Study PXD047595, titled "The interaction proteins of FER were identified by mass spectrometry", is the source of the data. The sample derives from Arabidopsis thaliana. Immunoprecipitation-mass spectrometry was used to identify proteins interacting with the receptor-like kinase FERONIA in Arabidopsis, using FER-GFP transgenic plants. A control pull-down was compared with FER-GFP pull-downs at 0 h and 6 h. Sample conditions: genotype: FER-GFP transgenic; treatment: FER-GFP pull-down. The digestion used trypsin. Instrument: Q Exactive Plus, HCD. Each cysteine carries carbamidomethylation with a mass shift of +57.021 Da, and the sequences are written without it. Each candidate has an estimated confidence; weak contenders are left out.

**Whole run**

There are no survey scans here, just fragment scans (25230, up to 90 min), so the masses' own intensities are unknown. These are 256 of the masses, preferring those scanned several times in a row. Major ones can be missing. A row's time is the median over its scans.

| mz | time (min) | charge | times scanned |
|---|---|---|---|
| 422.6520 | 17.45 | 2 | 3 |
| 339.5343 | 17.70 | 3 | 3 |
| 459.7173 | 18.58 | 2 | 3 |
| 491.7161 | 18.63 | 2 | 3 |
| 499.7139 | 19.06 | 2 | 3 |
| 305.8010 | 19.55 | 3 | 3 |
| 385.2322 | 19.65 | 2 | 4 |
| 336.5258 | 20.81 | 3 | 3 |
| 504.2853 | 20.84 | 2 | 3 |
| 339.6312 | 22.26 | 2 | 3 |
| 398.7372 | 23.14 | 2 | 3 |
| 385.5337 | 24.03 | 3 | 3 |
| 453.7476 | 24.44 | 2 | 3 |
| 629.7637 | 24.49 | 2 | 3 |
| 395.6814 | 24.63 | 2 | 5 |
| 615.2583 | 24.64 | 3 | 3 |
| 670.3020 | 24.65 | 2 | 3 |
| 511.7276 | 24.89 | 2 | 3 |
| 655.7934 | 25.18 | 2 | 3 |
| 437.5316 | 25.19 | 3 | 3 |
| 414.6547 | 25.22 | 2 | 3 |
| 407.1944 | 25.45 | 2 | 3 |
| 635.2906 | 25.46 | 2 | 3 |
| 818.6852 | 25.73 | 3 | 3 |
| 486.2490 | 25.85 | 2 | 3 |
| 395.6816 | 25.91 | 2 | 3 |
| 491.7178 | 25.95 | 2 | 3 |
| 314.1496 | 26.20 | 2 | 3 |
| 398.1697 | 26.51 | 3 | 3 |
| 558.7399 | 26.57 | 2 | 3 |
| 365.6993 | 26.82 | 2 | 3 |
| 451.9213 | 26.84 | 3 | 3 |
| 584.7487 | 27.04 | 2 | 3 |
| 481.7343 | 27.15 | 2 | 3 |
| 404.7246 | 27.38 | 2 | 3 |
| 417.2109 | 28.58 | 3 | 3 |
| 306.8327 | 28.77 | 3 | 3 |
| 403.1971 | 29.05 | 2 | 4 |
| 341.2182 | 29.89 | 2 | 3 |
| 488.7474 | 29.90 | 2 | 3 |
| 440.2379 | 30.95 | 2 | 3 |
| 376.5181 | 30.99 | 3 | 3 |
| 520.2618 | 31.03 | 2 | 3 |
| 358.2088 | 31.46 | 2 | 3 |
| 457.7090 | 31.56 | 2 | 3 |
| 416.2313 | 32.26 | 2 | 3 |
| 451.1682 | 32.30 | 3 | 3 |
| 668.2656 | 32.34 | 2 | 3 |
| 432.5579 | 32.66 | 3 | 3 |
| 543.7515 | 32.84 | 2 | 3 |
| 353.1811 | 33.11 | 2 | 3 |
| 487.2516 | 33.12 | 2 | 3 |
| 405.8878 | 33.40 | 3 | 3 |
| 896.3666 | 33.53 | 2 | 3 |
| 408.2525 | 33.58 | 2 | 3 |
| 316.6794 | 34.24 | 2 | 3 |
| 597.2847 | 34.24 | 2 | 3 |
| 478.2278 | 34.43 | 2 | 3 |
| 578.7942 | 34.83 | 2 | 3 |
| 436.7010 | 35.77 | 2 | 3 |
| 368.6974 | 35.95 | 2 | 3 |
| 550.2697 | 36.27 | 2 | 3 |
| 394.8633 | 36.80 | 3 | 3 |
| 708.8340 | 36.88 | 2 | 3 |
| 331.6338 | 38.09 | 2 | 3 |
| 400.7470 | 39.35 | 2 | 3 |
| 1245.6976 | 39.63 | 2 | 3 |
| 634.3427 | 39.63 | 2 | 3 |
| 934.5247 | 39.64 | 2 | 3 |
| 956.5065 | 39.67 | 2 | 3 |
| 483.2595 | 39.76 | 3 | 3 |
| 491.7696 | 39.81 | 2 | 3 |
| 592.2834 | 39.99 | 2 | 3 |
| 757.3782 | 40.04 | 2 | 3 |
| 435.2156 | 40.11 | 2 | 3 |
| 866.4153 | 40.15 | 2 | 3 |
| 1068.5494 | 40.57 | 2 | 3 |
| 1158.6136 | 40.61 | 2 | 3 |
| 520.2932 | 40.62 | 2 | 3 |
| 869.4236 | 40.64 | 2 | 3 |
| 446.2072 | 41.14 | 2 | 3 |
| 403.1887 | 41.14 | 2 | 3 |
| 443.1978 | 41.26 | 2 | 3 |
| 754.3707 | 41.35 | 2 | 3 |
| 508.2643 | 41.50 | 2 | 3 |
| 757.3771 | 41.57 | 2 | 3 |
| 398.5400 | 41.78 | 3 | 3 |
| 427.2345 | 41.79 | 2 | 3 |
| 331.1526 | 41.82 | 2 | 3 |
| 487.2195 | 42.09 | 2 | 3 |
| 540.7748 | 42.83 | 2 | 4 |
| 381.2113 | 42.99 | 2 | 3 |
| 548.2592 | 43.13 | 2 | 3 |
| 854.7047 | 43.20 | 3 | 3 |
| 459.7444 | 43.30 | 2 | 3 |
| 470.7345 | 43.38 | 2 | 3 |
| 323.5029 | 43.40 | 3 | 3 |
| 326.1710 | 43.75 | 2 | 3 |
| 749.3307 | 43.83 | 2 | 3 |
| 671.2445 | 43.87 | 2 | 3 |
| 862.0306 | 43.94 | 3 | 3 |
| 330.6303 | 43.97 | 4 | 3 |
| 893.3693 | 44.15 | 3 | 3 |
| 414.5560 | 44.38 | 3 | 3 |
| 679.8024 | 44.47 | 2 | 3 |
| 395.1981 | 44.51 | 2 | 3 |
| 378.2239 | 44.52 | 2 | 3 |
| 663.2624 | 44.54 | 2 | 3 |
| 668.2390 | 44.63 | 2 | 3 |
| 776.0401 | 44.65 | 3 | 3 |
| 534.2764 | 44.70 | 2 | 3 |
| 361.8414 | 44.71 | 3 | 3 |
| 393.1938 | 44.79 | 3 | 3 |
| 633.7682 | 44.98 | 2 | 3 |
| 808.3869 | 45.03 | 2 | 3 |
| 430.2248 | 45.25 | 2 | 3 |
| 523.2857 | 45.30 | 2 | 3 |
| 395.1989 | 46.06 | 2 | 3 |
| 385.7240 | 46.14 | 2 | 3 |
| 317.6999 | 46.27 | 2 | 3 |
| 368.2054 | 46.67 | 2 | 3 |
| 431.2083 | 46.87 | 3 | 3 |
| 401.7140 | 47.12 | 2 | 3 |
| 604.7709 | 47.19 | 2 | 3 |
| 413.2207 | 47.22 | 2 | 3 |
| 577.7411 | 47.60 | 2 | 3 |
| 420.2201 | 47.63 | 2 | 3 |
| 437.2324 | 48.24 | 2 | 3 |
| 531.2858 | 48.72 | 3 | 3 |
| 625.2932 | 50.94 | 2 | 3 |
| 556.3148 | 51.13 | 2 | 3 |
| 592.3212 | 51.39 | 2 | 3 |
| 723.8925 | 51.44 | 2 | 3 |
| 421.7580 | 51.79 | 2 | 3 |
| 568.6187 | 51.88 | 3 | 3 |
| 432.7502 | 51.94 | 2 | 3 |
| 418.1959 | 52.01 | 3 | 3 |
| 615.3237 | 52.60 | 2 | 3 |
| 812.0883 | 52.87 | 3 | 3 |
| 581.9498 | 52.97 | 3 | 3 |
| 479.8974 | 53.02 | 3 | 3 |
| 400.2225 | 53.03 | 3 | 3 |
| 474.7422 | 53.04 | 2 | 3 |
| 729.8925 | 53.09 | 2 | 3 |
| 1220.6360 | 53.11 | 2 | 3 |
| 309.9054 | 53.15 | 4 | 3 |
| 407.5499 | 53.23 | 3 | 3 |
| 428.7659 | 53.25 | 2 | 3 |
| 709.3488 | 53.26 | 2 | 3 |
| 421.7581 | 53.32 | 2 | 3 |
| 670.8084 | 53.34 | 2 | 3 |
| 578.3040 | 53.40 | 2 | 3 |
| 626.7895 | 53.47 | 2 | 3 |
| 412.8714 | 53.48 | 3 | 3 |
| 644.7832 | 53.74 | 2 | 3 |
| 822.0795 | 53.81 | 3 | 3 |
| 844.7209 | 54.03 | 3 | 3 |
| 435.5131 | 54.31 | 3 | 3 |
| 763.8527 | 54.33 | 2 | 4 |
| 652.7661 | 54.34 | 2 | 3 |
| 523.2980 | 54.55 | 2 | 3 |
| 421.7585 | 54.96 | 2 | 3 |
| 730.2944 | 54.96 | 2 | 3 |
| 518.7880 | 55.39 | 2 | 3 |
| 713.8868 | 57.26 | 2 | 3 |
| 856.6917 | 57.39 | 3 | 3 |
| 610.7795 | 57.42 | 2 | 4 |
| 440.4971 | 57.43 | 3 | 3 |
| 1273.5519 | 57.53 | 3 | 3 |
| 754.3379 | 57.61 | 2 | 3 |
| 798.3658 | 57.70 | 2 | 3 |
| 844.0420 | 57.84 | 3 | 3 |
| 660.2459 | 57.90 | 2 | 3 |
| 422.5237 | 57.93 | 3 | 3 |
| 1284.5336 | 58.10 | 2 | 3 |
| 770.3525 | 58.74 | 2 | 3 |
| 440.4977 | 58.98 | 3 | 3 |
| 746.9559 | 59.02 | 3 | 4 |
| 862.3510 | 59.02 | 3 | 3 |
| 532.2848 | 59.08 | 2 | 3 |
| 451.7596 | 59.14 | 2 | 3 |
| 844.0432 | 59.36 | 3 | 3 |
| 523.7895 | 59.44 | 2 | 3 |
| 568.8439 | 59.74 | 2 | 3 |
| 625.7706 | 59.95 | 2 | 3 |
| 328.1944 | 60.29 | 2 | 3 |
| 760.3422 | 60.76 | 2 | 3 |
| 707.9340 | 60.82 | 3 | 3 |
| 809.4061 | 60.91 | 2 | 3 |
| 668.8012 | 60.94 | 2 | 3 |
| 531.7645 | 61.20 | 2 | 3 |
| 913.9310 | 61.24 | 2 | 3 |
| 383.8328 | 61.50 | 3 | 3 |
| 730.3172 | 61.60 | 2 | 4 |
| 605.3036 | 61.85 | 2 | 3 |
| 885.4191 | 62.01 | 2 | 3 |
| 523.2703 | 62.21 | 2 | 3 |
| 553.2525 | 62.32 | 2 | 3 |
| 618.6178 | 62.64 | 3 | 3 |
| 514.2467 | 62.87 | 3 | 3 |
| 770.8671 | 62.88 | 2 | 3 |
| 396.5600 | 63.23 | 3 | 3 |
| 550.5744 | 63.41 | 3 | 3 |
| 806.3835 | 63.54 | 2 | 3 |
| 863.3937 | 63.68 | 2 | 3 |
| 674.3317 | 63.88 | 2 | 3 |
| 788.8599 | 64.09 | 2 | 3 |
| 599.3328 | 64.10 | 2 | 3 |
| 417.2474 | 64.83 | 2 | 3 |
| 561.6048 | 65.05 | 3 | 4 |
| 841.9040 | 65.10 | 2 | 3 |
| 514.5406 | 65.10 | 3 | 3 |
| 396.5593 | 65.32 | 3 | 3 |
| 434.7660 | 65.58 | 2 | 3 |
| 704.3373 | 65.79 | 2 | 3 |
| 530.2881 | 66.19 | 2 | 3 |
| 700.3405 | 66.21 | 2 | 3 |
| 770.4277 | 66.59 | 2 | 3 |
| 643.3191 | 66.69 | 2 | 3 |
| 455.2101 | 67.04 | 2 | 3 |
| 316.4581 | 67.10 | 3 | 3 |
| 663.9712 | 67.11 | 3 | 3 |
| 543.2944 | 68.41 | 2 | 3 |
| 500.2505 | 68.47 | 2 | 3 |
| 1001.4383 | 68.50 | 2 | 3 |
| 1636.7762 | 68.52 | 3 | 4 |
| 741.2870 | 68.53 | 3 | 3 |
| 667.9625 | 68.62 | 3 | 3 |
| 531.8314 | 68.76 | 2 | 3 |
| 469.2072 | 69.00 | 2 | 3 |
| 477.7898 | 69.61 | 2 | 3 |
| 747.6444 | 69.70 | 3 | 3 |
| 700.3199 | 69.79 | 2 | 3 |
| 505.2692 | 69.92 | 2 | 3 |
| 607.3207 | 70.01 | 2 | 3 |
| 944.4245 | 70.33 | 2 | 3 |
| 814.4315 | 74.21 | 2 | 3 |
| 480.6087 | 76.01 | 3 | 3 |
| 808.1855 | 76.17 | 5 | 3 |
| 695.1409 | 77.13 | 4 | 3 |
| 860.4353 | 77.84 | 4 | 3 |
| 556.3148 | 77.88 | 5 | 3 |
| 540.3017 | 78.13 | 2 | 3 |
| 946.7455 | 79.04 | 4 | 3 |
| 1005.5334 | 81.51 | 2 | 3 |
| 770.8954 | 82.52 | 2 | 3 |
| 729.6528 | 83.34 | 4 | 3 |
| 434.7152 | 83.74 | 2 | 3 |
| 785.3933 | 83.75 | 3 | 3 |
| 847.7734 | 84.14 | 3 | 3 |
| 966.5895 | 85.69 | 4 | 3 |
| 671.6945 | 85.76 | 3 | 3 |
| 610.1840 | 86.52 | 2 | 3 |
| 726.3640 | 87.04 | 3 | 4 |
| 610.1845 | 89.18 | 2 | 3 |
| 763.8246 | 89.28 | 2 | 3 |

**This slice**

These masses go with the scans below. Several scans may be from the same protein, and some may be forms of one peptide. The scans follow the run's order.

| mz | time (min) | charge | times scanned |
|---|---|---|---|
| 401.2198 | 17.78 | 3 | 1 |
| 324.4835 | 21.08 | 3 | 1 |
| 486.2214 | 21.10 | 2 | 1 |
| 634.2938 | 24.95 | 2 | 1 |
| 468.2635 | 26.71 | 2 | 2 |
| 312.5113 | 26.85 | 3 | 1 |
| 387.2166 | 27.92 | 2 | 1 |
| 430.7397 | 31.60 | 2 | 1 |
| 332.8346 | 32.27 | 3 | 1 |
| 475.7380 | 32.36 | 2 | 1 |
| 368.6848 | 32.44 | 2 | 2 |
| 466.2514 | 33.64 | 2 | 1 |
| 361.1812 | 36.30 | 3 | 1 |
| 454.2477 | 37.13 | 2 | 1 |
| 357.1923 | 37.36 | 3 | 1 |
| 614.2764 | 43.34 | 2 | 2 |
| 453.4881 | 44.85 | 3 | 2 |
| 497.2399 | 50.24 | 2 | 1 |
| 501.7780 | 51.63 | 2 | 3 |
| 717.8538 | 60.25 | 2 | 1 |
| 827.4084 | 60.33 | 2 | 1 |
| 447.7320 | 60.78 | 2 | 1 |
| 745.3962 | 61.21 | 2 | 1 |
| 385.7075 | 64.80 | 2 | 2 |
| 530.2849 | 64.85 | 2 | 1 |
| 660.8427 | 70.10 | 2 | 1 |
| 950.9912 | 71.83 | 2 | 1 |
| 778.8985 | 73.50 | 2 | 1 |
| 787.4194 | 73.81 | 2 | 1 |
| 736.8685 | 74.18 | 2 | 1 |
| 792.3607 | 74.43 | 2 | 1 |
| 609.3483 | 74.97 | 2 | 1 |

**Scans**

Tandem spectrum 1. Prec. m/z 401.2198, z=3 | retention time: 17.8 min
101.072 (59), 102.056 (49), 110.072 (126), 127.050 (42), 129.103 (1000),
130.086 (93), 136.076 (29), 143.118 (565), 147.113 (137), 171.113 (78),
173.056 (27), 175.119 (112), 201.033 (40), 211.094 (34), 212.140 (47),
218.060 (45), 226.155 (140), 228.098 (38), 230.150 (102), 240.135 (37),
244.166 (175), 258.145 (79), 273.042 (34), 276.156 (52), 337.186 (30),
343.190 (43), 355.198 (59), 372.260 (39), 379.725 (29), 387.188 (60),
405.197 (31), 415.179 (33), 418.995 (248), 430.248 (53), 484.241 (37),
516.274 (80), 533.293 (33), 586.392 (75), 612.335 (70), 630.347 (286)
Candidate: AVGDTKPKEEK, probability 99%
Annotation: 102.056 -> immonium E, 129.103 -> y1-H2O+, 130.086 -> y1-NH3+, 143.118 -> a2+, 147.113 -> y1+, 171.113 -> b2+, 258.145 -> y2-H2O+, 276.156 -> y2+, 337.186 -> internal PKE-H2O, 355.198 -> internal PKE, 379.725 -> y6++, 387.188 -> y3-H2O+, 405.197 -> y3+, 430.248 -> y7++, 484.241 -> internal PKEE, 516.274 -> y9++, 533.293 -> y4+, 612.335 -> y5-H2O+, 630.347 -> y5+

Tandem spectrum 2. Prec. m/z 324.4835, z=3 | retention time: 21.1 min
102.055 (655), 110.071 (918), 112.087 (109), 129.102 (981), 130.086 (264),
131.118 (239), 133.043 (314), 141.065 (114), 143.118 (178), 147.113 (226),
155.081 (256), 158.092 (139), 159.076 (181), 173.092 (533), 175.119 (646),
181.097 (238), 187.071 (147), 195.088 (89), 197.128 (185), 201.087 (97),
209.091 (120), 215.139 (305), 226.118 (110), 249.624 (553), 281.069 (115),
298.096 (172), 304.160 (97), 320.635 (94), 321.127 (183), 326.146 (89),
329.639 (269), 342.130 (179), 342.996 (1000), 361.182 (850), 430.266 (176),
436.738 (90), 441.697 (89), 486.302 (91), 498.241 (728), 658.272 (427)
Candidate: AELCHGER, probability 99%
Annotation: 102.055 -> immonium E, 110.071 -> immonium H, 112.087 -> immonium R-NH3, 133.043 -> immonium C(cam), 158.092 -> y1-NH3+, 159.076 -> internal GE-CO, 173.092 -> a2+, 175.119 -> y1+, 181.097 -> y3++, 187.071 -> internal GE, 195.088 -> internal HG, 201.087 -> b2+, 249.624 -> y4++, 298.096 -> internal CH, 304.160 -> y2+, 320.635 -> y5-H2O++, 321.127 -> y5-NH3++, 329.639 -> y5++, 361.182 -> y3+, 441.697 -> y7-H2O++, 498.241 -> y4+, 658.272 -> y5+

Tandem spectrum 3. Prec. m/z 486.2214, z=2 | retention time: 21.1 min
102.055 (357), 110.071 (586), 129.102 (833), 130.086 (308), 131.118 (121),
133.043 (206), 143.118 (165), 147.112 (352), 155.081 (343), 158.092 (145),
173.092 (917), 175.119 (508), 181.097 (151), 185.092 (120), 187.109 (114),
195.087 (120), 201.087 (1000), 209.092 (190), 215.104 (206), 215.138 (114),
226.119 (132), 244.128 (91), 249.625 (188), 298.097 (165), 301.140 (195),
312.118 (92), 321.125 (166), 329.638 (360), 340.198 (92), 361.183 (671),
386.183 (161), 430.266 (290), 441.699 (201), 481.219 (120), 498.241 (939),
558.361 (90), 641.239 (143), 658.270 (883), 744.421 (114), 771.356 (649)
The same neutral mass as scan 2, in a different charge state and at about the same time. Shared peaks include that scan's b2+, y1+, y3+, y4+, y4++, y5+ and y5++.
Candidate: AELCHGER, probability 98%
Annotation: 102.055 -> immonium E, 110.071 -> immonium H, 133.043 -> immonium C(cam), 158.092 -> y1-NH3+, 173.092 -> a2+, 175.119 -> y1+, 195.087 -> internal HG, 201.087 -> b2+, 249.625 -> y4++, 298.097 -> internal CH, 321.125 -> y5-NH3++, 329.638 -> y5++, 361.183 -> y3+, 386.183 -> y6++, 441.699 -> y7-H2O++, 481.219 -> y4-NH3+, 498.241 -> y4+, 641.239 -> y5-NH3+, 658.270 -> y5+, 771.356 -> y6+

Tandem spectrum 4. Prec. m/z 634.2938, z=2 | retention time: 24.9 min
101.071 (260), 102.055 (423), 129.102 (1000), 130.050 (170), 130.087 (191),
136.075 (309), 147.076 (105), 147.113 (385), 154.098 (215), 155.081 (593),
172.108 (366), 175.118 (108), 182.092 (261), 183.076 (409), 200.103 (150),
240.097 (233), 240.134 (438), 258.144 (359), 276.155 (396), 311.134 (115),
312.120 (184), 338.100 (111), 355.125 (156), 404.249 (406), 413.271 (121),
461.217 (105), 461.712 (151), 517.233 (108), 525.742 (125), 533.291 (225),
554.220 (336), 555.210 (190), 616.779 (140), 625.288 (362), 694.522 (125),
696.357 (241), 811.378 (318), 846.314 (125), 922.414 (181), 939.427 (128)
Candidate: QAEQDYEKEK, probability 99%
Annotation: 101.071 -> a1+, 102.055 -> immonium E, 129.102 -> y1-H2O+, 130.087 -> y1-NH3+, 136.075 -> immonium Y, 147.113 -> y1+, 172.108 -> a2+, 182.092 -> b2-H2O+, 183.076 -> b2-NH3+, 200.103 -> b2+, 258.144 -> y2-H2O+, 276.155 -> y2+, 311.134 -> b3-H2O+, 312.120 -> b3-NH3+, 404.249 -> y3+, 461.217 -> y7-H2O++, 461.712 -> y7-NH3++, 525.742 -> y8-H2O++, 533.291 -> y4+, 554.220 -> b5-H2O+, 555.210 -> b5-NH3+, 625.288 -> precursor-H2O++, 696.357 -> y5+, 811.378 -> y6+, 922.414 -> y7-NH3+

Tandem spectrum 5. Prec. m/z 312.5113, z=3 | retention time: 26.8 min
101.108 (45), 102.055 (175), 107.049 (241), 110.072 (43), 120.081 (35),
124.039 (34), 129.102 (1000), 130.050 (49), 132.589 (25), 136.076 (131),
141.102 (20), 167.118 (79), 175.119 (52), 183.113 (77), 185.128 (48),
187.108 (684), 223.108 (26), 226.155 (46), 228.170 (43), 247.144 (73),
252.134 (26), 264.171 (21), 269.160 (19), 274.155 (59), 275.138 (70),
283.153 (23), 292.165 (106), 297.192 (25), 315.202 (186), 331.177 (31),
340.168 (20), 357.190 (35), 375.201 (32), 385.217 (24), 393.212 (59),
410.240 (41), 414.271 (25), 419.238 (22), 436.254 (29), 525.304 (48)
Candidate: KYTEVKPA, probability 99%
Annotation: 101.108 -> a1+, 102.055 -> immonium E, 136.076 -> immonium Y, 187.108 -> y2+, 264.171 -> a2+, 274.155 -> b2-H2O+, 275.138 -> b2-NH3+, 292.165 -> b2+, 297.192 -> y3-H2O+, 315.202 -> y3+, 375.201 -> b3-H2O+, 393.212 -> b3+, 414.271 -> y4+, 525.304 -> y5-H2O+

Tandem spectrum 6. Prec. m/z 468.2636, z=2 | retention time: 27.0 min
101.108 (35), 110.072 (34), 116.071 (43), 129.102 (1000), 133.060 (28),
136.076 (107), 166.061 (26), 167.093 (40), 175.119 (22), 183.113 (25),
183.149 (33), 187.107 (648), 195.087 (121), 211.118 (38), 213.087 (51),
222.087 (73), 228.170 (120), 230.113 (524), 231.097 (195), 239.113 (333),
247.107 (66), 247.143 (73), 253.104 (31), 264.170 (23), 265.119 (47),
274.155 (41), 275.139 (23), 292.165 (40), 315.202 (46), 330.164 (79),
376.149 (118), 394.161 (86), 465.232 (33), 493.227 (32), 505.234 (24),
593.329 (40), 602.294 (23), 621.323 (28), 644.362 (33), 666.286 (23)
Candidate: KYTEVKPA, probability 25%
Annotation: 101.108 -> a1+, 136.076 -> immonium Y, 187.107 -> y2+, 264.170 -> a2+, 274.155 -> b2-H2O+, 275.139 -> b2-NH3+, 292.165 -> b2+, 315.202 -> y3+, 330.164 -> internal TEV, 376.149 -> internal YTE-H2O, 394.161 -> internal YTE, 493.227 -> internal YTEV, 593.329 -> a5+, 621.323 -> b5+, 644.362 -> y6+

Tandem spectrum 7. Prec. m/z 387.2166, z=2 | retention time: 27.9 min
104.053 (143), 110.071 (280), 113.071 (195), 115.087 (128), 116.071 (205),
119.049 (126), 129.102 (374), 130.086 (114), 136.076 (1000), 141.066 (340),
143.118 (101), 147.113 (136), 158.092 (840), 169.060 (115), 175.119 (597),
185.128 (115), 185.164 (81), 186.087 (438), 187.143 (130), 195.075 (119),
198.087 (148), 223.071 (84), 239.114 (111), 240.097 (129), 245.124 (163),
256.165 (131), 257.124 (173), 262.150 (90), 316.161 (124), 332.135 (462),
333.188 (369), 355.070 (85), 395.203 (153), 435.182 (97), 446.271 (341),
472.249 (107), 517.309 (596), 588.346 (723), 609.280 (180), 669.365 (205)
Candidate: NAAALASR, probability 99%
Annotation: 158.092 -> a2+, 169.060 -> b2-NH3+, 175.119 -> y1+, 185.128 -> internal AL, 186.087 -> b2+, 239.114 -> b3-H2O+, 240.097 -> b3-NH3+, 245.124 -> y2-NH3+, 256.165 -> internal AAL, 257.124 -> b3+, 262.150 -> y2+, 316.161 -> y3-NH3+, 333.188 -> y3+, 446.271 -> y4+, 517.309 -> y5+, 588.346 -> y6+

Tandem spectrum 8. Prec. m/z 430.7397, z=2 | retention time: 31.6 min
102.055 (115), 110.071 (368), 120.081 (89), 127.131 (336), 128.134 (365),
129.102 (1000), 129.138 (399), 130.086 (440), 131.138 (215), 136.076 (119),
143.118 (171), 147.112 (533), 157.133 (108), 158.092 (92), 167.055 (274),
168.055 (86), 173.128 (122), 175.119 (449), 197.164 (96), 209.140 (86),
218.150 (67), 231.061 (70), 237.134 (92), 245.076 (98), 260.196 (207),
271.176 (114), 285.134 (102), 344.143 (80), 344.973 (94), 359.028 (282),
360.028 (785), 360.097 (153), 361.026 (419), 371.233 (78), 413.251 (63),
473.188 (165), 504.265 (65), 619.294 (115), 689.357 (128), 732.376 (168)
Candidate: KLDDEIK, probability 99%
Annotation: 102.055 -> immonium E, 129.102 -> y1-H2O+, 130.086 -> y1-NH3+, 147.112 -> y1+, 260.196 -> y2+, 504.265 -> y4+, 619.294 -> y5+, 732.376 -> y6+

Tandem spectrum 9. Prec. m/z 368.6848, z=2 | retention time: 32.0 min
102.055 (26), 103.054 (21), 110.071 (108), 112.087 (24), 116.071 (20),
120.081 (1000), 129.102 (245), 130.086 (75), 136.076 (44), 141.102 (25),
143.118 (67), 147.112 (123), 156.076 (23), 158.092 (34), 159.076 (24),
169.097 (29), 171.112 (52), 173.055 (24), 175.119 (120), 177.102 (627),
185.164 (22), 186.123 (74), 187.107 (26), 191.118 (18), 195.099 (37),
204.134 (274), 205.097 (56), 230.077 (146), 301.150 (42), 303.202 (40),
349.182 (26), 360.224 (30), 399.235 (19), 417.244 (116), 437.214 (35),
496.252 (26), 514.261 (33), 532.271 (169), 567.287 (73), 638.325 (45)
Candidate: GFDGGVGK, probability 99%
Annotation: 120.081 -> immonium F, 129.102 -> y1-H2O+, 130.086 -> y1-NH3+, 147.112 -> y1+, 173.055 -> internal DG, 177.102 -> a2+, 186.123 -> y2-H2O+, 187.107 -> y2-NH3+, 204.134 -> y2+, 205.097 -> b2+, 230.077 -> internal DGG, 303.202 -> y3+, 360.224 -> y4+, 417.244 -> y5+, 514.261 -> y6-H2O+, 532.271 -> y6+

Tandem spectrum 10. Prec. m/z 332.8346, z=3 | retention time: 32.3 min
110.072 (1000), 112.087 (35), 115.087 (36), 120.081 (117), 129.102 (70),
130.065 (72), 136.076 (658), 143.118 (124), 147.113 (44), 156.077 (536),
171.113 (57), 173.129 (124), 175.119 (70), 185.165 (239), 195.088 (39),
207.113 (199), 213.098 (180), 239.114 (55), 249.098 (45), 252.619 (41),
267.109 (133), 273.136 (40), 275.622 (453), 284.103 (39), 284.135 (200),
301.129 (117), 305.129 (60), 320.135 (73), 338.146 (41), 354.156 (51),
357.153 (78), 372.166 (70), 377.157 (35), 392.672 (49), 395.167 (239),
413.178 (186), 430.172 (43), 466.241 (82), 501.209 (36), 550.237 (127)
Candidate: LVAYHEAGH, probability 99%
Annotation: 110.072 -> immonium H, 136.076 -> immonium Y, 143.118 -> internal VA-CO, 156.077 -> y1+, 171.113 -> internal VA, 185.165 -> a2+, 195.088 -> y2-H2O+, 213.098 -> y2+, 239.114 -> internal HE-CO, 249.098 -> internal HE-H2O, 267.109 -> internal HE, 273.136 -> internal YH-CO, 275.622 -> y5++, 284.135 -> y3+, 301.129 -> internal YH, 320.135 -> internal HEA-H2O, 338.146 -> internal HEA, 357.153 -> y6++, 372.166 -> internal AYH, 392.672 -> y7++, 395.167 -> y4-H2O+, 413.178 -> y4+, 430.172 -> internal YHE, 501.209 -> internal AYHE, 550.237 -> y5+

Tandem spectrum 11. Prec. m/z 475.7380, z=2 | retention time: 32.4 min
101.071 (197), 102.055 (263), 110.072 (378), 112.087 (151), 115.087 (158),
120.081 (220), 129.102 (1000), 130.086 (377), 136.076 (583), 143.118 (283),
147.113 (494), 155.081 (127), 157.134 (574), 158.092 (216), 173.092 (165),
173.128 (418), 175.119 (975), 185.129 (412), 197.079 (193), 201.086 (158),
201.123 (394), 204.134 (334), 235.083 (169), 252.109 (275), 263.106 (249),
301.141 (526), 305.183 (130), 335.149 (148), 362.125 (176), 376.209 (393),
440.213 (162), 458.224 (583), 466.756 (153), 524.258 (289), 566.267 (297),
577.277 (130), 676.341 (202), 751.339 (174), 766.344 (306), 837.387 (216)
Candidate: LAAEYNNR, probability 95%
Annotation: 102.055 -> immonium E, 112.087 -> immonium R-NH3, 136.076 -> immonium Y, 157.134 -> a2+, 158.092 -> y1-NH3+, 175.119 -> y1+, 185.129 -> b2+, 566.267 -> y4+, 766.344 -> y6+, 837.387 -> y7+

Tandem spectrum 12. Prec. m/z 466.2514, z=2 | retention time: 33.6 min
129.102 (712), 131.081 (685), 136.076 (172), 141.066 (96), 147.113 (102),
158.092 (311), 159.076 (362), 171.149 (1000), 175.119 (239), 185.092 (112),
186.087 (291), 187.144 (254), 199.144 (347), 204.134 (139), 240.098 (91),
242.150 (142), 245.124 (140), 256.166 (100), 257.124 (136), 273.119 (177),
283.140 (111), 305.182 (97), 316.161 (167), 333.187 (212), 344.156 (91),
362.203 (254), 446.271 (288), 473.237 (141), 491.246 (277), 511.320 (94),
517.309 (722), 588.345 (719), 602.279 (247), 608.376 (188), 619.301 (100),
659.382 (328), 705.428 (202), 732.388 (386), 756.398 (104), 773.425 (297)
Relative to scan 7, the neutral mass is about 158.07 Da heavier. Recurring here: that scan's y1+, y3+, y4+, y5+ and y6+. Moved by the same mass: that scan's b2+ to 344.156 (b4+ here).
Candidate: SANAAALASR, probability 99%
Annotation: 131.081 -> a2+, 141.066 -> b2-H2O+, 158.092 -> y1-NH3+, 159.076 -> b2+, 175.119 -> y1+, 186.087 -> internal AN, 245.124 -> a3+, 256.166 -> internal AAL, 257.124 -> internal ANA, 273.119 -> b3+, 316.161 -> y3-NH3+, 333.187 -> y3+, 344.156 -> b4+, 446.271 -> y4+, 517.309 -> y5+, 588.345 -> y6+, 659.382 -> y7+, 756.398 -> y8-NH3+, 773.425 -> y8+

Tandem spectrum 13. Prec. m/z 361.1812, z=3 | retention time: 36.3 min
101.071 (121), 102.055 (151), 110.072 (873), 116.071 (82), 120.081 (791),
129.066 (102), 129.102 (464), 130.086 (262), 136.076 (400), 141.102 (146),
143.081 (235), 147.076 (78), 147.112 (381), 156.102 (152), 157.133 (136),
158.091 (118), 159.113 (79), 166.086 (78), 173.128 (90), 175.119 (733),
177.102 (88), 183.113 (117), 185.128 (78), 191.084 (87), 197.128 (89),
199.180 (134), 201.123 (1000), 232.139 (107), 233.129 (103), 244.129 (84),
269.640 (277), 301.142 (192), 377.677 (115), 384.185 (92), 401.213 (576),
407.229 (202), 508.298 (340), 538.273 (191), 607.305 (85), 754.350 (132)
Candidate: DIVSEHPER, probability 98%
Annotation: 102.055 -> immonium E, 110.072 -> immonium H, 158.091 -> y1-NH3+, 175.119 -> y1+, 201.123 -> a2+, 269.640 -> y4++, 377.677 -> y6++, 384.185 -> y3-NH3+, 401.213 -> y3+, 538.273 -> y4+, 754.350 -> y6+

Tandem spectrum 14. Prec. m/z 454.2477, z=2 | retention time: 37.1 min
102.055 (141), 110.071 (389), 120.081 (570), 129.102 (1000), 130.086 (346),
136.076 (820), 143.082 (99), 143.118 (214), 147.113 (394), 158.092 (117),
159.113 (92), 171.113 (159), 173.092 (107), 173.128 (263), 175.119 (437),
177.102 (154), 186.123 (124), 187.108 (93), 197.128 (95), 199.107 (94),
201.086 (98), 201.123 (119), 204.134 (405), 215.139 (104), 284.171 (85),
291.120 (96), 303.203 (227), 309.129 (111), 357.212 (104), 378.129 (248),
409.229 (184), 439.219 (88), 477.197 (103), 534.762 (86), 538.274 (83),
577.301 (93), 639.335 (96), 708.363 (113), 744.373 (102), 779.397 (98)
Candidate: KDDFVVGK, probability 99%
Annotation: 120.081 -> immonium F, 129.102 -> y1-H2O+, 130.086 -> y1-NH3+, 147.113 -> y1+, 186.123 -> y2-H2O+, 187.108 -> y2-NH3+, 204.134 -> y2+, 303.203 -> y3+, 378.129 -> internal DDF, 477.197 -> internal DDFV, 779.397 -> y7+

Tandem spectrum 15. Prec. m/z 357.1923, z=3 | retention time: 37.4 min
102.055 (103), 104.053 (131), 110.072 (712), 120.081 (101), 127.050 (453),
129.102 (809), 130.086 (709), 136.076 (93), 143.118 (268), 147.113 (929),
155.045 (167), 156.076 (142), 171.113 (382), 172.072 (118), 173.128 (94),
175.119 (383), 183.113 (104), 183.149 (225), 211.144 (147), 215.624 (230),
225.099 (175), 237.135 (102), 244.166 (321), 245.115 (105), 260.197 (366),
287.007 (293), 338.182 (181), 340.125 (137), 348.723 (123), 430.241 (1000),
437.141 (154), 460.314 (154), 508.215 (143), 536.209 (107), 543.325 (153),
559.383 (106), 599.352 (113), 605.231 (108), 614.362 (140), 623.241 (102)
Candidate: GNSDHVSIIK, probability 99%
Annotation: 110.072 -> immonium H, 129.102 -> y1-H2O+, 130.086 -> y1-NH3+, 147.113 -> y1+, 155.045 -> b2-NH3+, 172.072 -> b2+, 260.197 -> y2+, 340.125 -> internal SDH, 348.723 -> y6++, 460.314 -> y4+, 559.383 -> y5+

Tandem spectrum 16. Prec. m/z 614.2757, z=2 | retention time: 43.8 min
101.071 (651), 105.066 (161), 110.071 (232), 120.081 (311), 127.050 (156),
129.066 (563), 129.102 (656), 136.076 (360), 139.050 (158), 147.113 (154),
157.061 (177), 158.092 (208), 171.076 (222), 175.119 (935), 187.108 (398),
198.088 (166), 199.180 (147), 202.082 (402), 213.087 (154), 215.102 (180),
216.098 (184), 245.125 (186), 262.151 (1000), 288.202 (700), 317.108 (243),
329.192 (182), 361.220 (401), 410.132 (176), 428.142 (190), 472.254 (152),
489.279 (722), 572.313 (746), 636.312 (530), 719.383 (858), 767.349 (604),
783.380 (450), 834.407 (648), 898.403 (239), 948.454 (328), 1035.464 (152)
Candidate: GASNDFM(+15.99)QVSR, probability 99%
Annotation: 101.071 -> a2+, 120.081 -> immonium F, 129.066 -> b2+, 158.092 -> y1-NH3+, 175.119 -> y1+, 187.108 -> internal VS, 198.088 -> b3-H2O+, 202.082 -> internal SN, 216.098 -> b3+, 245.125 -> y2-NH3+, 262.151 -> y2+, 317.108 -> internal SND, 361.220 -> y3+, 428.142 -> b5-NH3+, 472.254 -> y4-NH3+, 489.279 -> y4+, 572.313 -> y5-CH4SO+, 636.312 -> y5+, 719.383 -> y6-CH4SO+, 783.380 -> y6+, 834.407 -> y7-CH4SO+, 898.403 -> y7+, 948.454 -> y8-CH4SO+

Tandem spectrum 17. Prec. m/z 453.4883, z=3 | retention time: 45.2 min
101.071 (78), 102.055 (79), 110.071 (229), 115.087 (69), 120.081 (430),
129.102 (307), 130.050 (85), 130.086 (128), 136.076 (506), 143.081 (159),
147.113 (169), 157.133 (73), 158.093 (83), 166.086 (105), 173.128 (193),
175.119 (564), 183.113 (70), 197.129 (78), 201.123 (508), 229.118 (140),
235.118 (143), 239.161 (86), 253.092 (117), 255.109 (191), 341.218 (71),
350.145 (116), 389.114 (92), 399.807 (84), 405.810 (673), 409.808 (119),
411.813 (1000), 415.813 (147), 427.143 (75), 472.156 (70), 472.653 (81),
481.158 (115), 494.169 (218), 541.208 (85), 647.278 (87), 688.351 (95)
Candidate: unknown

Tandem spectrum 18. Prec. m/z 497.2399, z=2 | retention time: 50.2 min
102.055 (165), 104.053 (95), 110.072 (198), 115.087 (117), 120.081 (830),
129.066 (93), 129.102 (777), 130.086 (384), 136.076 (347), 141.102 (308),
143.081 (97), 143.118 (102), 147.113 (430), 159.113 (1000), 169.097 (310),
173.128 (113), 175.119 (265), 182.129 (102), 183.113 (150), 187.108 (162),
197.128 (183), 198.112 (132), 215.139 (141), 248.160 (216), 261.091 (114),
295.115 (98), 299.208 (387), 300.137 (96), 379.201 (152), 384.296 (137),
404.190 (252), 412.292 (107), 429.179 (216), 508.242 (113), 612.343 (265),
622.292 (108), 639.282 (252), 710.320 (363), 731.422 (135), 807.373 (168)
Candidate: SVPAMEMTK, probability 99%
Annotation: 102.055 -> immonium E, 104.053 -> immonium M, 129.102 -> y1-H2O+, 130.086 -> y1-NH3+, 147.113 -> y1+, 159.113 -> a2+, 169.097 -> b2-H2O+, 187.108 -> b2+, 197.128 -> internal VP, 248.160 -> y2+, 261.091 -> internal ME, 300.137 -> internal PAM, 379.201 -> y3+, 404.190 -> y7++, 429.179 -> internal PAME, 508.242 -> y4+, 639.282 -> y5+, 710.320 -> y6+, 807.373 -> y7+

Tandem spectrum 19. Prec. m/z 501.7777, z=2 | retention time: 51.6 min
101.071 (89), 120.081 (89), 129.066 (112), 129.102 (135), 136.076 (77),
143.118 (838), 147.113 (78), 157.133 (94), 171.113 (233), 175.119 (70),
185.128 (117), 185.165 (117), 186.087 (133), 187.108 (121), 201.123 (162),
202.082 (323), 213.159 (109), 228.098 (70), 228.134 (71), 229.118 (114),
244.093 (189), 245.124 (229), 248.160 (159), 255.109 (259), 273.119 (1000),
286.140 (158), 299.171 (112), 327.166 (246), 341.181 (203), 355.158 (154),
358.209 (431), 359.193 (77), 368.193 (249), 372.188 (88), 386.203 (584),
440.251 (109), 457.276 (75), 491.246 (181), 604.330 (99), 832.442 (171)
Candidate: AVDLINETK, probability 99%
Annotation: 129.102 -> y1-H2O+, 143.118 -> a2+, 147.113 -> y1+, 171.113 -> b2+, 248.160 -> y2+, 286.140 -> b3+, 359.193 -> y3-H2O+, 491.246 -> y4+, 604.330 -> y5+, 832.442 -> y7+

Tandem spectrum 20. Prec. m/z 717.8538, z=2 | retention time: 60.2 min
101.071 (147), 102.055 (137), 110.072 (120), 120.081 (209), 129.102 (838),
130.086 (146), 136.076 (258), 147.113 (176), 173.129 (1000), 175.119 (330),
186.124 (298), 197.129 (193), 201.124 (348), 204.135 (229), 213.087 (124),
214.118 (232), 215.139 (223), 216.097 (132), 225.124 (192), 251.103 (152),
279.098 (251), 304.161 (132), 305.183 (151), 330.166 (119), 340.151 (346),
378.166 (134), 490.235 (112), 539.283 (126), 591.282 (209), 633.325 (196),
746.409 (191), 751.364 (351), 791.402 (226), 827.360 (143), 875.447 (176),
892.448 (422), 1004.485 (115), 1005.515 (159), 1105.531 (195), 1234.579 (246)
Candidate: TVETEELTVEER, probability 99%
Annotation: 102.055 -> immonium E, 173.129 -> a2+, 175.119 -> y1+, 201.124 -> b2+, 304.161 -> y2+, 330.166 -> b3+, 633.325 -> y5+, 746.409 -> y6+, 875.447 -> y7+, 1004.485 -> y8+, 1105.531 -> y9+, 1234.579 -> y10+

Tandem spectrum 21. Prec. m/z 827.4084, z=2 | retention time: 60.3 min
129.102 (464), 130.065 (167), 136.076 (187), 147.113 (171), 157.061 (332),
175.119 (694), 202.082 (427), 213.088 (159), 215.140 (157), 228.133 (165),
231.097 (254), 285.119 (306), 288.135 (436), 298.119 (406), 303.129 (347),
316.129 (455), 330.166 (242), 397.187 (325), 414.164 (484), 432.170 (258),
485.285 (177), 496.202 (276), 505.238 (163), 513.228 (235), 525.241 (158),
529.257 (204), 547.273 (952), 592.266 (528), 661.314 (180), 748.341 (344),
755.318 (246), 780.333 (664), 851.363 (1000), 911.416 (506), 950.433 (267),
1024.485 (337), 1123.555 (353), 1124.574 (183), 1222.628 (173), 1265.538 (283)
Candidate: SNTEVVIYSNPTDSK, probability 90%
Annotation: 129.102 -> y1-H2O+, 136.076 -> immonium Y, 147.113 -> y1+, 202.082 -> b2+, 285.119 -> b3-H2O+, 303.129 -> b3+, 330.166 -> internal TEV, 414.164 -> b4-H2O+, 432.170 -> b4+, 513.228 -> b5-H2O+, 529.257 -> y5-H2O+, 547.273 -> y5+, 661.314 -> y6+, 748.341 -> y7+, 911.416 -> y8+, 1024.485 -> y9+, 1123.555 -> y10+, 1222.628 -> y11+

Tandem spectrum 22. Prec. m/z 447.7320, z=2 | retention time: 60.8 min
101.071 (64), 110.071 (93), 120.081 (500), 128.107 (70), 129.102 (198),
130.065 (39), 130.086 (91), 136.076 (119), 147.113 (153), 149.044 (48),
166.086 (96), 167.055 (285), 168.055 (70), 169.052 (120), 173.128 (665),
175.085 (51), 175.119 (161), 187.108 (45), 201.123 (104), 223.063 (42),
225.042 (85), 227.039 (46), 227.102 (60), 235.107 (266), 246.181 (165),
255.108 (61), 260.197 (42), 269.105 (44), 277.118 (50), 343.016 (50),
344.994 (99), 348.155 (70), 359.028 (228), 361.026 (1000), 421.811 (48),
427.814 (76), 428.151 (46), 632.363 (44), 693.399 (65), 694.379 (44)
Candidate: DFTVADVK, probability 65%
Annotation: 120.081 -> immonium F, 129.102 -> y1-H2O+, 130.086 -> y1-NH3+, 147.113 -> y1+, 235.107 -> a2+, 246.181 -> y2+, 632.363 -> y6+

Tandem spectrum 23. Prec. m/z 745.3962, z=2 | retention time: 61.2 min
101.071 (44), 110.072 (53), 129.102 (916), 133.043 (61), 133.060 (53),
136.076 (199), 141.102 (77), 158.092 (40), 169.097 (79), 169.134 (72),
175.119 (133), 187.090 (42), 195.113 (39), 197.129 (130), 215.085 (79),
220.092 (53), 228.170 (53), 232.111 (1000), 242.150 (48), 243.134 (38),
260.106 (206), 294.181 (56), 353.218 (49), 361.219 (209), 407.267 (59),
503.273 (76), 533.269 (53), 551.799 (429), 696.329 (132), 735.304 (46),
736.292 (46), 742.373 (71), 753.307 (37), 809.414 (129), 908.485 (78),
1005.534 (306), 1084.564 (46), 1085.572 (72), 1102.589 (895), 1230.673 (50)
Candidate: CVKPPVIYGDVSR, probability 99%
Annotation: 133.043 -> a1+, 136.076 -> immonium Y, 158.092 -> y1-NH3+, 169.134 -> internal PV-CO, 175.119 -> y1+, 195.113 -> internal PP, 197.129 -> internal PV, 228.170 -> internal VK, 232.111 -> a2+, 260.106 -> b2+, 294.181 -> internal PPV, 361.219 -> y3+, 407.267 -> internal PPVI, 503.273 -> y9++, 533.269 -> y5+, 551.799 -> y10++, 696.329 -> y6+, 809.414 -> y7+, 908.485 -> y8+, 1005.534 -> y9+, 1085.572 -> y10-NH3+, 1102.589 -> y10+, 1230.673 -> y11+

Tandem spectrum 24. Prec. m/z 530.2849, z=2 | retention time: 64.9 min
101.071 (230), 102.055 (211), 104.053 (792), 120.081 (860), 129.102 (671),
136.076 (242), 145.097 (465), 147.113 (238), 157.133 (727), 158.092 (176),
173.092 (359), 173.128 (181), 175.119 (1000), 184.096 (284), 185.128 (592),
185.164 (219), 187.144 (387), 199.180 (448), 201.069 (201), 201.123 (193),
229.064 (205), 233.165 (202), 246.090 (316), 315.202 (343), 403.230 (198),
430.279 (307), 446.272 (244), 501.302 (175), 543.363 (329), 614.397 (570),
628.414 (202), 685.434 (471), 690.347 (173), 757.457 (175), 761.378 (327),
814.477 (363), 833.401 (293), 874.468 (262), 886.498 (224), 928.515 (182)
Candidate: MNEAAILAAR, probability 99%
Annotation: 102.055 -> immonium E, 104.053 -> immonium M, 158.092 -> y1-NH3+, 175.119 -> y1+, 229.064 -> b2-NH3+, 246.090 -> b2+, 430.279 -> y4+, 543.363 -> y5+, 614.397 -> y6+, 685.434 -> y7+, 814.477 -> y8+, 928.515 -> y9+

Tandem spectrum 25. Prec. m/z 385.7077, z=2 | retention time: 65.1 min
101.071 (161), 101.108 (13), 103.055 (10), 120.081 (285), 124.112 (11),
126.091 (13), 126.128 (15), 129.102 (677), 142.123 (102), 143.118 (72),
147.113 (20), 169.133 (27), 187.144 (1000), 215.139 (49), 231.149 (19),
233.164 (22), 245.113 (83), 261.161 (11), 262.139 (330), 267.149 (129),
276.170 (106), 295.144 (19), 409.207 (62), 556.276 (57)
Candidate: no reliable match

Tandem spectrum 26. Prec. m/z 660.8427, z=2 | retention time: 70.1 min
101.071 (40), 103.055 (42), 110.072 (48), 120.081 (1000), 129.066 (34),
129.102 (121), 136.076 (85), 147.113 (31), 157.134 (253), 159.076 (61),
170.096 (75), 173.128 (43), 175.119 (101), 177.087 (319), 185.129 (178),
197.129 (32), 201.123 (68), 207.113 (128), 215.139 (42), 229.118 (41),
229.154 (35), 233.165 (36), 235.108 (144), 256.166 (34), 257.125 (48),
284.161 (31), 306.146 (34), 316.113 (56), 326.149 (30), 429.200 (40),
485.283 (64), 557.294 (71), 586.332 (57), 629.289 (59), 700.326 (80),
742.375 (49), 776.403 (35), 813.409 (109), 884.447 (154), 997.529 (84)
Candidate: ALAGQKDEALFSA, probability 99%
Annotation: 101.071 -> immonium Q, 120.081 -> immonium F, 129.066 -> internal AG, 157.134 -> a2+, 159.076 -> y2-H2O+, 177.087 -> y2+, 185.129 -> b2+, 207.113 -> internal FS-CO, 235.108 -> internal FS, 256.166 -> b3+, 257.125 -> internal AGQ, 306.146 -> y3-H2O+, 316.113 -> internal DEA, 429.200 -> internal DEAL, 813.409 -> b8+, 884.447 -> b9+, 997.529 -> b10+

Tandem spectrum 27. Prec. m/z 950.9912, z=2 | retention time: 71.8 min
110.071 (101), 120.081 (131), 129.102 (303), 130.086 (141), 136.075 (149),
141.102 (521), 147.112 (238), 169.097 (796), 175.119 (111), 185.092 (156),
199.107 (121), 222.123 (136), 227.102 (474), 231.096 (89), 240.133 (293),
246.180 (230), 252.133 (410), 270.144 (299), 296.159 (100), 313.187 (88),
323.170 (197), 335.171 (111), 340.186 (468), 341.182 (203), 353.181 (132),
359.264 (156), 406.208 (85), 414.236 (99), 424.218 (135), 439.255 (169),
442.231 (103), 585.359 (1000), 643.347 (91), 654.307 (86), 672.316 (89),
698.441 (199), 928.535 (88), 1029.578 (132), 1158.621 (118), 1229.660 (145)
Candidate: APATTTEAETTELPEIVK, probability 99%
Annotation: 129.102 -> y1-H2O+, 130.086 -> y1-NH3+, 141.102 -> a2+, 147.112 -> y1+, 169.097 -> b2+, 199.107 -> internal PE-CO, 222.123 -> b3-H2O+, 227.102 -> internal PE, 231.096 -> internal TE, 240.133 -> b3+, 246.180 -> y2+, 252.133 -> internal PAT-H2O, 270.144 -> internal PAT, 313.187 -> a4+, 323.170 -> b4-H2O+, 340.186 -> internal ELP, 341.182 -> b4+, 359.264 -> y3+, 414.236 -> a5+, 424.218 -> b5-H2O+, 439.255 -> internal PEIV, 442.231 -> b5+, 585.359 -> y5+, 654.307 -> b7-H2O+, 672.316 -> b7+, 698.441 -> y6+, 928.535 -> y8+, 1029.578 -> y9+, 1158.621 -> y10+, 1229.660 -> y11+

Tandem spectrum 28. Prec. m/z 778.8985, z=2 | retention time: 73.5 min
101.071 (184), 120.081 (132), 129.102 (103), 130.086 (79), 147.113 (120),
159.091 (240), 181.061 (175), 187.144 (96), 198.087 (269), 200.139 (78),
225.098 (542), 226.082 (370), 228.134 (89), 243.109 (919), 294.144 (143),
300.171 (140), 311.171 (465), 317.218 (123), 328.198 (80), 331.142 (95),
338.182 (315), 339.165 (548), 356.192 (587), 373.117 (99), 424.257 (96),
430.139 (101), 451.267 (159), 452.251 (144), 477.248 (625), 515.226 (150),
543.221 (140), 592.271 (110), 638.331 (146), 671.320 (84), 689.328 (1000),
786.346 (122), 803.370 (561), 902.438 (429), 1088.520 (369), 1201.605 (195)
Candidate: QNILWVNPDCGLK, probability 99%
Annotation: 101.071 -> a1+, 129.102 -> y1-H2O+, 130.086 -> y1-NH3+, 147.113 -> y1+, 159.091 -> immonium W, 200.139 -> internal NI-CO, 225.098 -> b2-H2O+, 226.082 -> b2-NH3+, 228.134 -> internal NI, 243.109 -> b2+, 300.171 -> internal LW, 311.171 -> internal VNP, 317.218 -> y3+, 328.198 -> a3+, 331.142 -> internal CGL, 338.182 -> b3-H2O+, 339.165 -> b3-NH3+, 356.192 -> b3+, 373.117 -> internal PDC, 430.139 -> internal PDCG, 451.267 -> b4-H2O+, 452.251 -> b4-NH3+, 477.248 -> y4+, 543.221 -> internal PDCGL, 592.271 -> y5+, 638.331 -> b5-NH3+, 671.320 -> y6-H2O+, 689.328 -> y6+, 786.346 -> y7-NH3+, 803.370 -> y7+, 902.438 -> y8+, 1088.520 -> y9+, 1201.605 -> y10+

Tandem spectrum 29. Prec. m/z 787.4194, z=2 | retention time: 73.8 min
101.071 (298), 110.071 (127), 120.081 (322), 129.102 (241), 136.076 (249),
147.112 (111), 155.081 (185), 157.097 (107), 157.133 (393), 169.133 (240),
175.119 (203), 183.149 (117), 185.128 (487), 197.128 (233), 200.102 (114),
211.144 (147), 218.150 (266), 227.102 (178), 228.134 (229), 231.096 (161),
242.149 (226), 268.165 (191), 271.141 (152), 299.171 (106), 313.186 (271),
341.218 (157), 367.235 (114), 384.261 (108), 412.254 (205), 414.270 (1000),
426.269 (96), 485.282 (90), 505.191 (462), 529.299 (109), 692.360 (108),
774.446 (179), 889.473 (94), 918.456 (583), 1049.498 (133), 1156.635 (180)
Candidate: ALVGALMPEYDPVAK, probability 99%
Annotation: 129.102 -> y1-H2O+, 136.076 -> immonium Y, 147.112 -> y1+, 157.097 -> internal VG, 157.133 -> a2+, 169.133 -> internal PV-CO, 185.128 -> b2+, 197.128 -> internal PV, 218.150 -> y2+, 227.102 -> internal PE, 228.134 -> internal VGA, 242.149 -> internal GAL, 268.165 -> internal PVA, 341.218 -> b4+, 384.261 -> a5+, 412.254 -> b5+, 414.270 -> y4+, 505.191 -> internal PEYD, 529.299 -> y5+, 692.360 -> y6+, 918.456 -> y8+, 1049.498 -> y9+

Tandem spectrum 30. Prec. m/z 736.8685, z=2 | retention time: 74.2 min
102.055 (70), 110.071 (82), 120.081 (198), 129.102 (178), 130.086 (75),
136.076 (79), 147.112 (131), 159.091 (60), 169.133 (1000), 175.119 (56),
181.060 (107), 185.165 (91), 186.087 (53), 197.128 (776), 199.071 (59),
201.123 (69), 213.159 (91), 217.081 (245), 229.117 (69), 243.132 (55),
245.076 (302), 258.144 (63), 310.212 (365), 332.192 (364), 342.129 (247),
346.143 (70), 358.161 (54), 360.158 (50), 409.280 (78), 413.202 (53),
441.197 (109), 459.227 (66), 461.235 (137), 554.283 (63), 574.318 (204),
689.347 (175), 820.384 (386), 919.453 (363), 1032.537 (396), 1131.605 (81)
Candidate: DEPVLVMDLEGQK, probability 99%
Annotation: 102.055 -> immonium E, 129.102 -> y1-H2O+, 130.086 -> y1-NH3+, 147.112 -> y1+, 169.133 -> internal PV-CO, 185.165 -> internal VL-CO, 186.087 -> internal GQ, 197.128 -> internal PV, 201.123 -> internal DL-CO, 213.159 -> internal VL, 217.081 -> a2+, 229.117 -> internal DL, 243.132 -> internal LE, 245.076 -> b2+, 258.144 -> y2-NH3+, 310.212 -> internal PVL, 332.192 -> y3+, 342.129 -> b3+, 346.143 -> internal VMD, 358.161 -> internal DLE, 360.158 -> internal MDL, 409.280 -> internal PVLV, 413.202 -> a4+, 441.197 -> b4+, 459.227 -> internal LVMD, 461.235 -> y4+, 554.283 -> b5+, 574.318 -> y5+, 689.347 -> y6+, 820.384 -> y7+, 919.453 -> y8+, 1032.537 -> y9+, 1131.605 -> y10+

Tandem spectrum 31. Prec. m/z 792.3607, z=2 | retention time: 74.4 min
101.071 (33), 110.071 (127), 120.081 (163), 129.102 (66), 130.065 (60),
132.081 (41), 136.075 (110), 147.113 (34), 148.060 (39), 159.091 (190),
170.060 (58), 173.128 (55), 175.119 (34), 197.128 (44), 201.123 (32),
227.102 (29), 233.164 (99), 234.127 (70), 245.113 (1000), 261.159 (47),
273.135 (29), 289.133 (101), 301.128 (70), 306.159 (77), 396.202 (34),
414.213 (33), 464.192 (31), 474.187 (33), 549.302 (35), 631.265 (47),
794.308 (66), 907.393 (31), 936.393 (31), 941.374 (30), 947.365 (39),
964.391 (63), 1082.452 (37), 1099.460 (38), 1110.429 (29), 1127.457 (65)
Candidate: WFDTNYHYIVPE, probability 65%
Annotation: 110.071 -> immonium H, 120.081 -> immonium F, 136.075 -> immonium Y, 148.060 -> y1+, 159.091 -> immonium W, 197.128 -> internal VP, 227.102 -> y2-H2O+, 245.113 -> y2+, 273.135 -> internal YH-CO, 301.128 -> internal YH, 306.159 -> a2+, 414.213 -> internal HYI, 464.192 -> internal YHY, 474.187 -> b7-NH3++, 947.365 -> b7-NH3+, 964.391 -> b7+, 1099.460 -> a8+, 1110.429 -> b8-NH3+, 1127.457 -> b8+

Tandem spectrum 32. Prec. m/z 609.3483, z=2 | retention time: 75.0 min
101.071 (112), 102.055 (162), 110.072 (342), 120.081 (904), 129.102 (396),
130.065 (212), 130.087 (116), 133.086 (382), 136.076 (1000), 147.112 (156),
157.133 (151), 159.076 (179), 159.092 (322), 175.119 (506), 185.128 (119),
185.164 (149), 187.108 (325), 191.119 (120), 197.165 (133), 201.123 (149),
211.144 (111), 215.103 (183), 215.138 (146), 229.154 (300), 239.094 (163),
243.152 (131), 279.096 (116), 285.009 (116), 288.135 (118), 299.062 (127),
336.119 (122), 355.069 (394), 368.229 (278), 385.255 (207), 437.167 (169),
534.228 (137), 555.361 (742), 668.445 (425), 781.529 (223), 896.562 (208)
Candidate: TGYDLIGLPLR, probability 99%
Annotation: 136.076 -> immonium Y, 159.076 -> b2+, 175.119 -> y1+, 336.119 -> internal GYD, 368.229 -> y3-NH3+, 385.255 -> y3+, 437.167 -> b4+, 555.361 -> y5+, 668.445 -> y6+, 781.529 -> y7+, 896.562 -> y8+

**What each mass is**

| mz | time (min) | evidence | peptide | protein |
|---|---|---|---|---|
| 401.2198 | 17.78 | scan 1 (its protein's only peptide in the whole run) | AVGDTKPKEEK | Uncharacterized protein (A0A178UMG1) (rests on one peptide) |
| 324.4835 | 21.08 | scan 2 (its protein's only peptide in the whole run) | AELCHGER | EMB2761 (rests on one peptide) |
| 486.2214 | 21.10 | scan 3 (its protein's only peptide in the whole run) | AELCHGER | EMB2761 (rests on one peptide) |
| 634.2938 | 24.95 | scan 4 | QAEQDYEKEK | CPN60B1 (or a close relative) |
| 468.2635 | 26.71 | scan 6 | KYTEVKPA (only a guess) | MS1 (or a close relative), if the peptide is right |
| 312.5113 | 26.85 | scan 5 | KYTEVKPA | MS1 (or a close relative) |
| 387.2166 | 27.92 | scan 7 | NAAALASR | MS1 |
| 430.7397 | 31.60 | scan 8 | KLDDEIK | MS1 |
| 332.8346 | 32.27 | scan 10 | LVAYHEAGH | FTSH5 (or a close relative) |
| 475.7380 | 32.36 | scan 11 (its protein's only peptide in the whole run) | LAAEYNNR | WCRKC1 (rests on one peptide) |
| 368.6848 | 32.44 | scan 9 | GFDGGVGK | Uncharacterized protein (A0A5S9SL27) |
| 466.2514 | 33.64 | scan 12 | SANAAALASR | MS1 |
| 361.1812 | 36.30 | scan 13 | DIVSEHPER | At5g66470 |
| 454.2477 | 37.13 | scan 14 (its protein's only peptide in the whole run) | KDDFVVGK | STN7 (rests on one peptide) |
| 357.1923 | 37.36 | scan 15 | GNSDHVSIIK | GRF5 |
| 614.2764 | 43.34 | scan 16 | GASNDFM(+15.99)QVSR | FTSH5 (or a close relative) |
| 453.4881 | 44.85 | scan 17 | no label | - |
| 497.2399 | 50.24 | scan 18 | SVPAMEMTK | MS1 (or a close relative) |
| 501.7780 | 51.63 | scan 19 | AVDLINETK | MS1 (or a close relative) |
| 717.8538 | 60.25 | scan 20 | TVETEELTVEER | GRF5 |
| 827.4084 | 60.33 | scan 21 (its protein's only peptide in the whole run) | SNTEVVIYSNPTDSK | PRP3 (rests on one peptide) |
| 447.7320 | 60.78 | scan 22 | DFTVADVK (uncertain) | CER2, if the peptide is right |
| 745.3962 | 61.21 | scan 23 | CVKPPVIYGDVSR | MS1 (or a close relative) |
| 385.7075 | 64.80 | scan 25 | no label | - |
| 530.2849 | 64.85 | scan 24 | MNEAAILAAR | FTSH5 (or a close relative) |
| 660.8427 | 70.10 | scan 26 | ALAGQKDEALFSA | MS1 |
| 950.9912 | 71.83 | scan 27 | APATTTEAETTELPEIVK | CURT1B |
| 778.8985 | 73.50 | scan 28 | QNILWVNPDCGLK | MS1 (or a close relative) |
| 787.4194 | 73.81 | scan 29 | ALVGALMPEYDPVAK | FTSH5 (or a close relative) |
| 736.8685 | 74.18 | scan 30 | DEPVLVMDLEGQK | MS1 |
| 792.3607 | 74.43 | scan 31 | WFDTNYHYIVPE (uncertain) | MS1 (or a close relative), if the peptide is right |
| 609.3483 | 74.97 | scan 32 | TGYDLIGLPLR | At1g09620 |

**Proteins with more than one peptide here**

- Scans 5, 7, 8, 12, 18, 19, 23, 26, 28 and 30: 10 peptides of 5-methyltetrahydropteroyltriglutamate--homocysteine methyltransferase 1 (MS1, O50008). These scans cover residues 103-111, 206-218, 334-348, 367-387, 522-534, 724-736 and 739-746 of its 765 residues. 5 of the peptides could also come from a close relative. Scans 6 and 31 may belong here too.
- Scans 10, 16, 24 and 29: 4 peptides of ATP-dependent zinc metalloprotease FTSH 5, chloroplastic (FTSH5, Q9FH02). These scans cover residues 463-472, 508-531 and 589-599 of its 704 residues. Each could also come from a close relative.
- Scans 15 and 20: 2 peptides of 14-3-3-like protein GF14 upsilon (GRF5, P42645). These scans cover residues 36-47 and 79-88 of its 268 residues.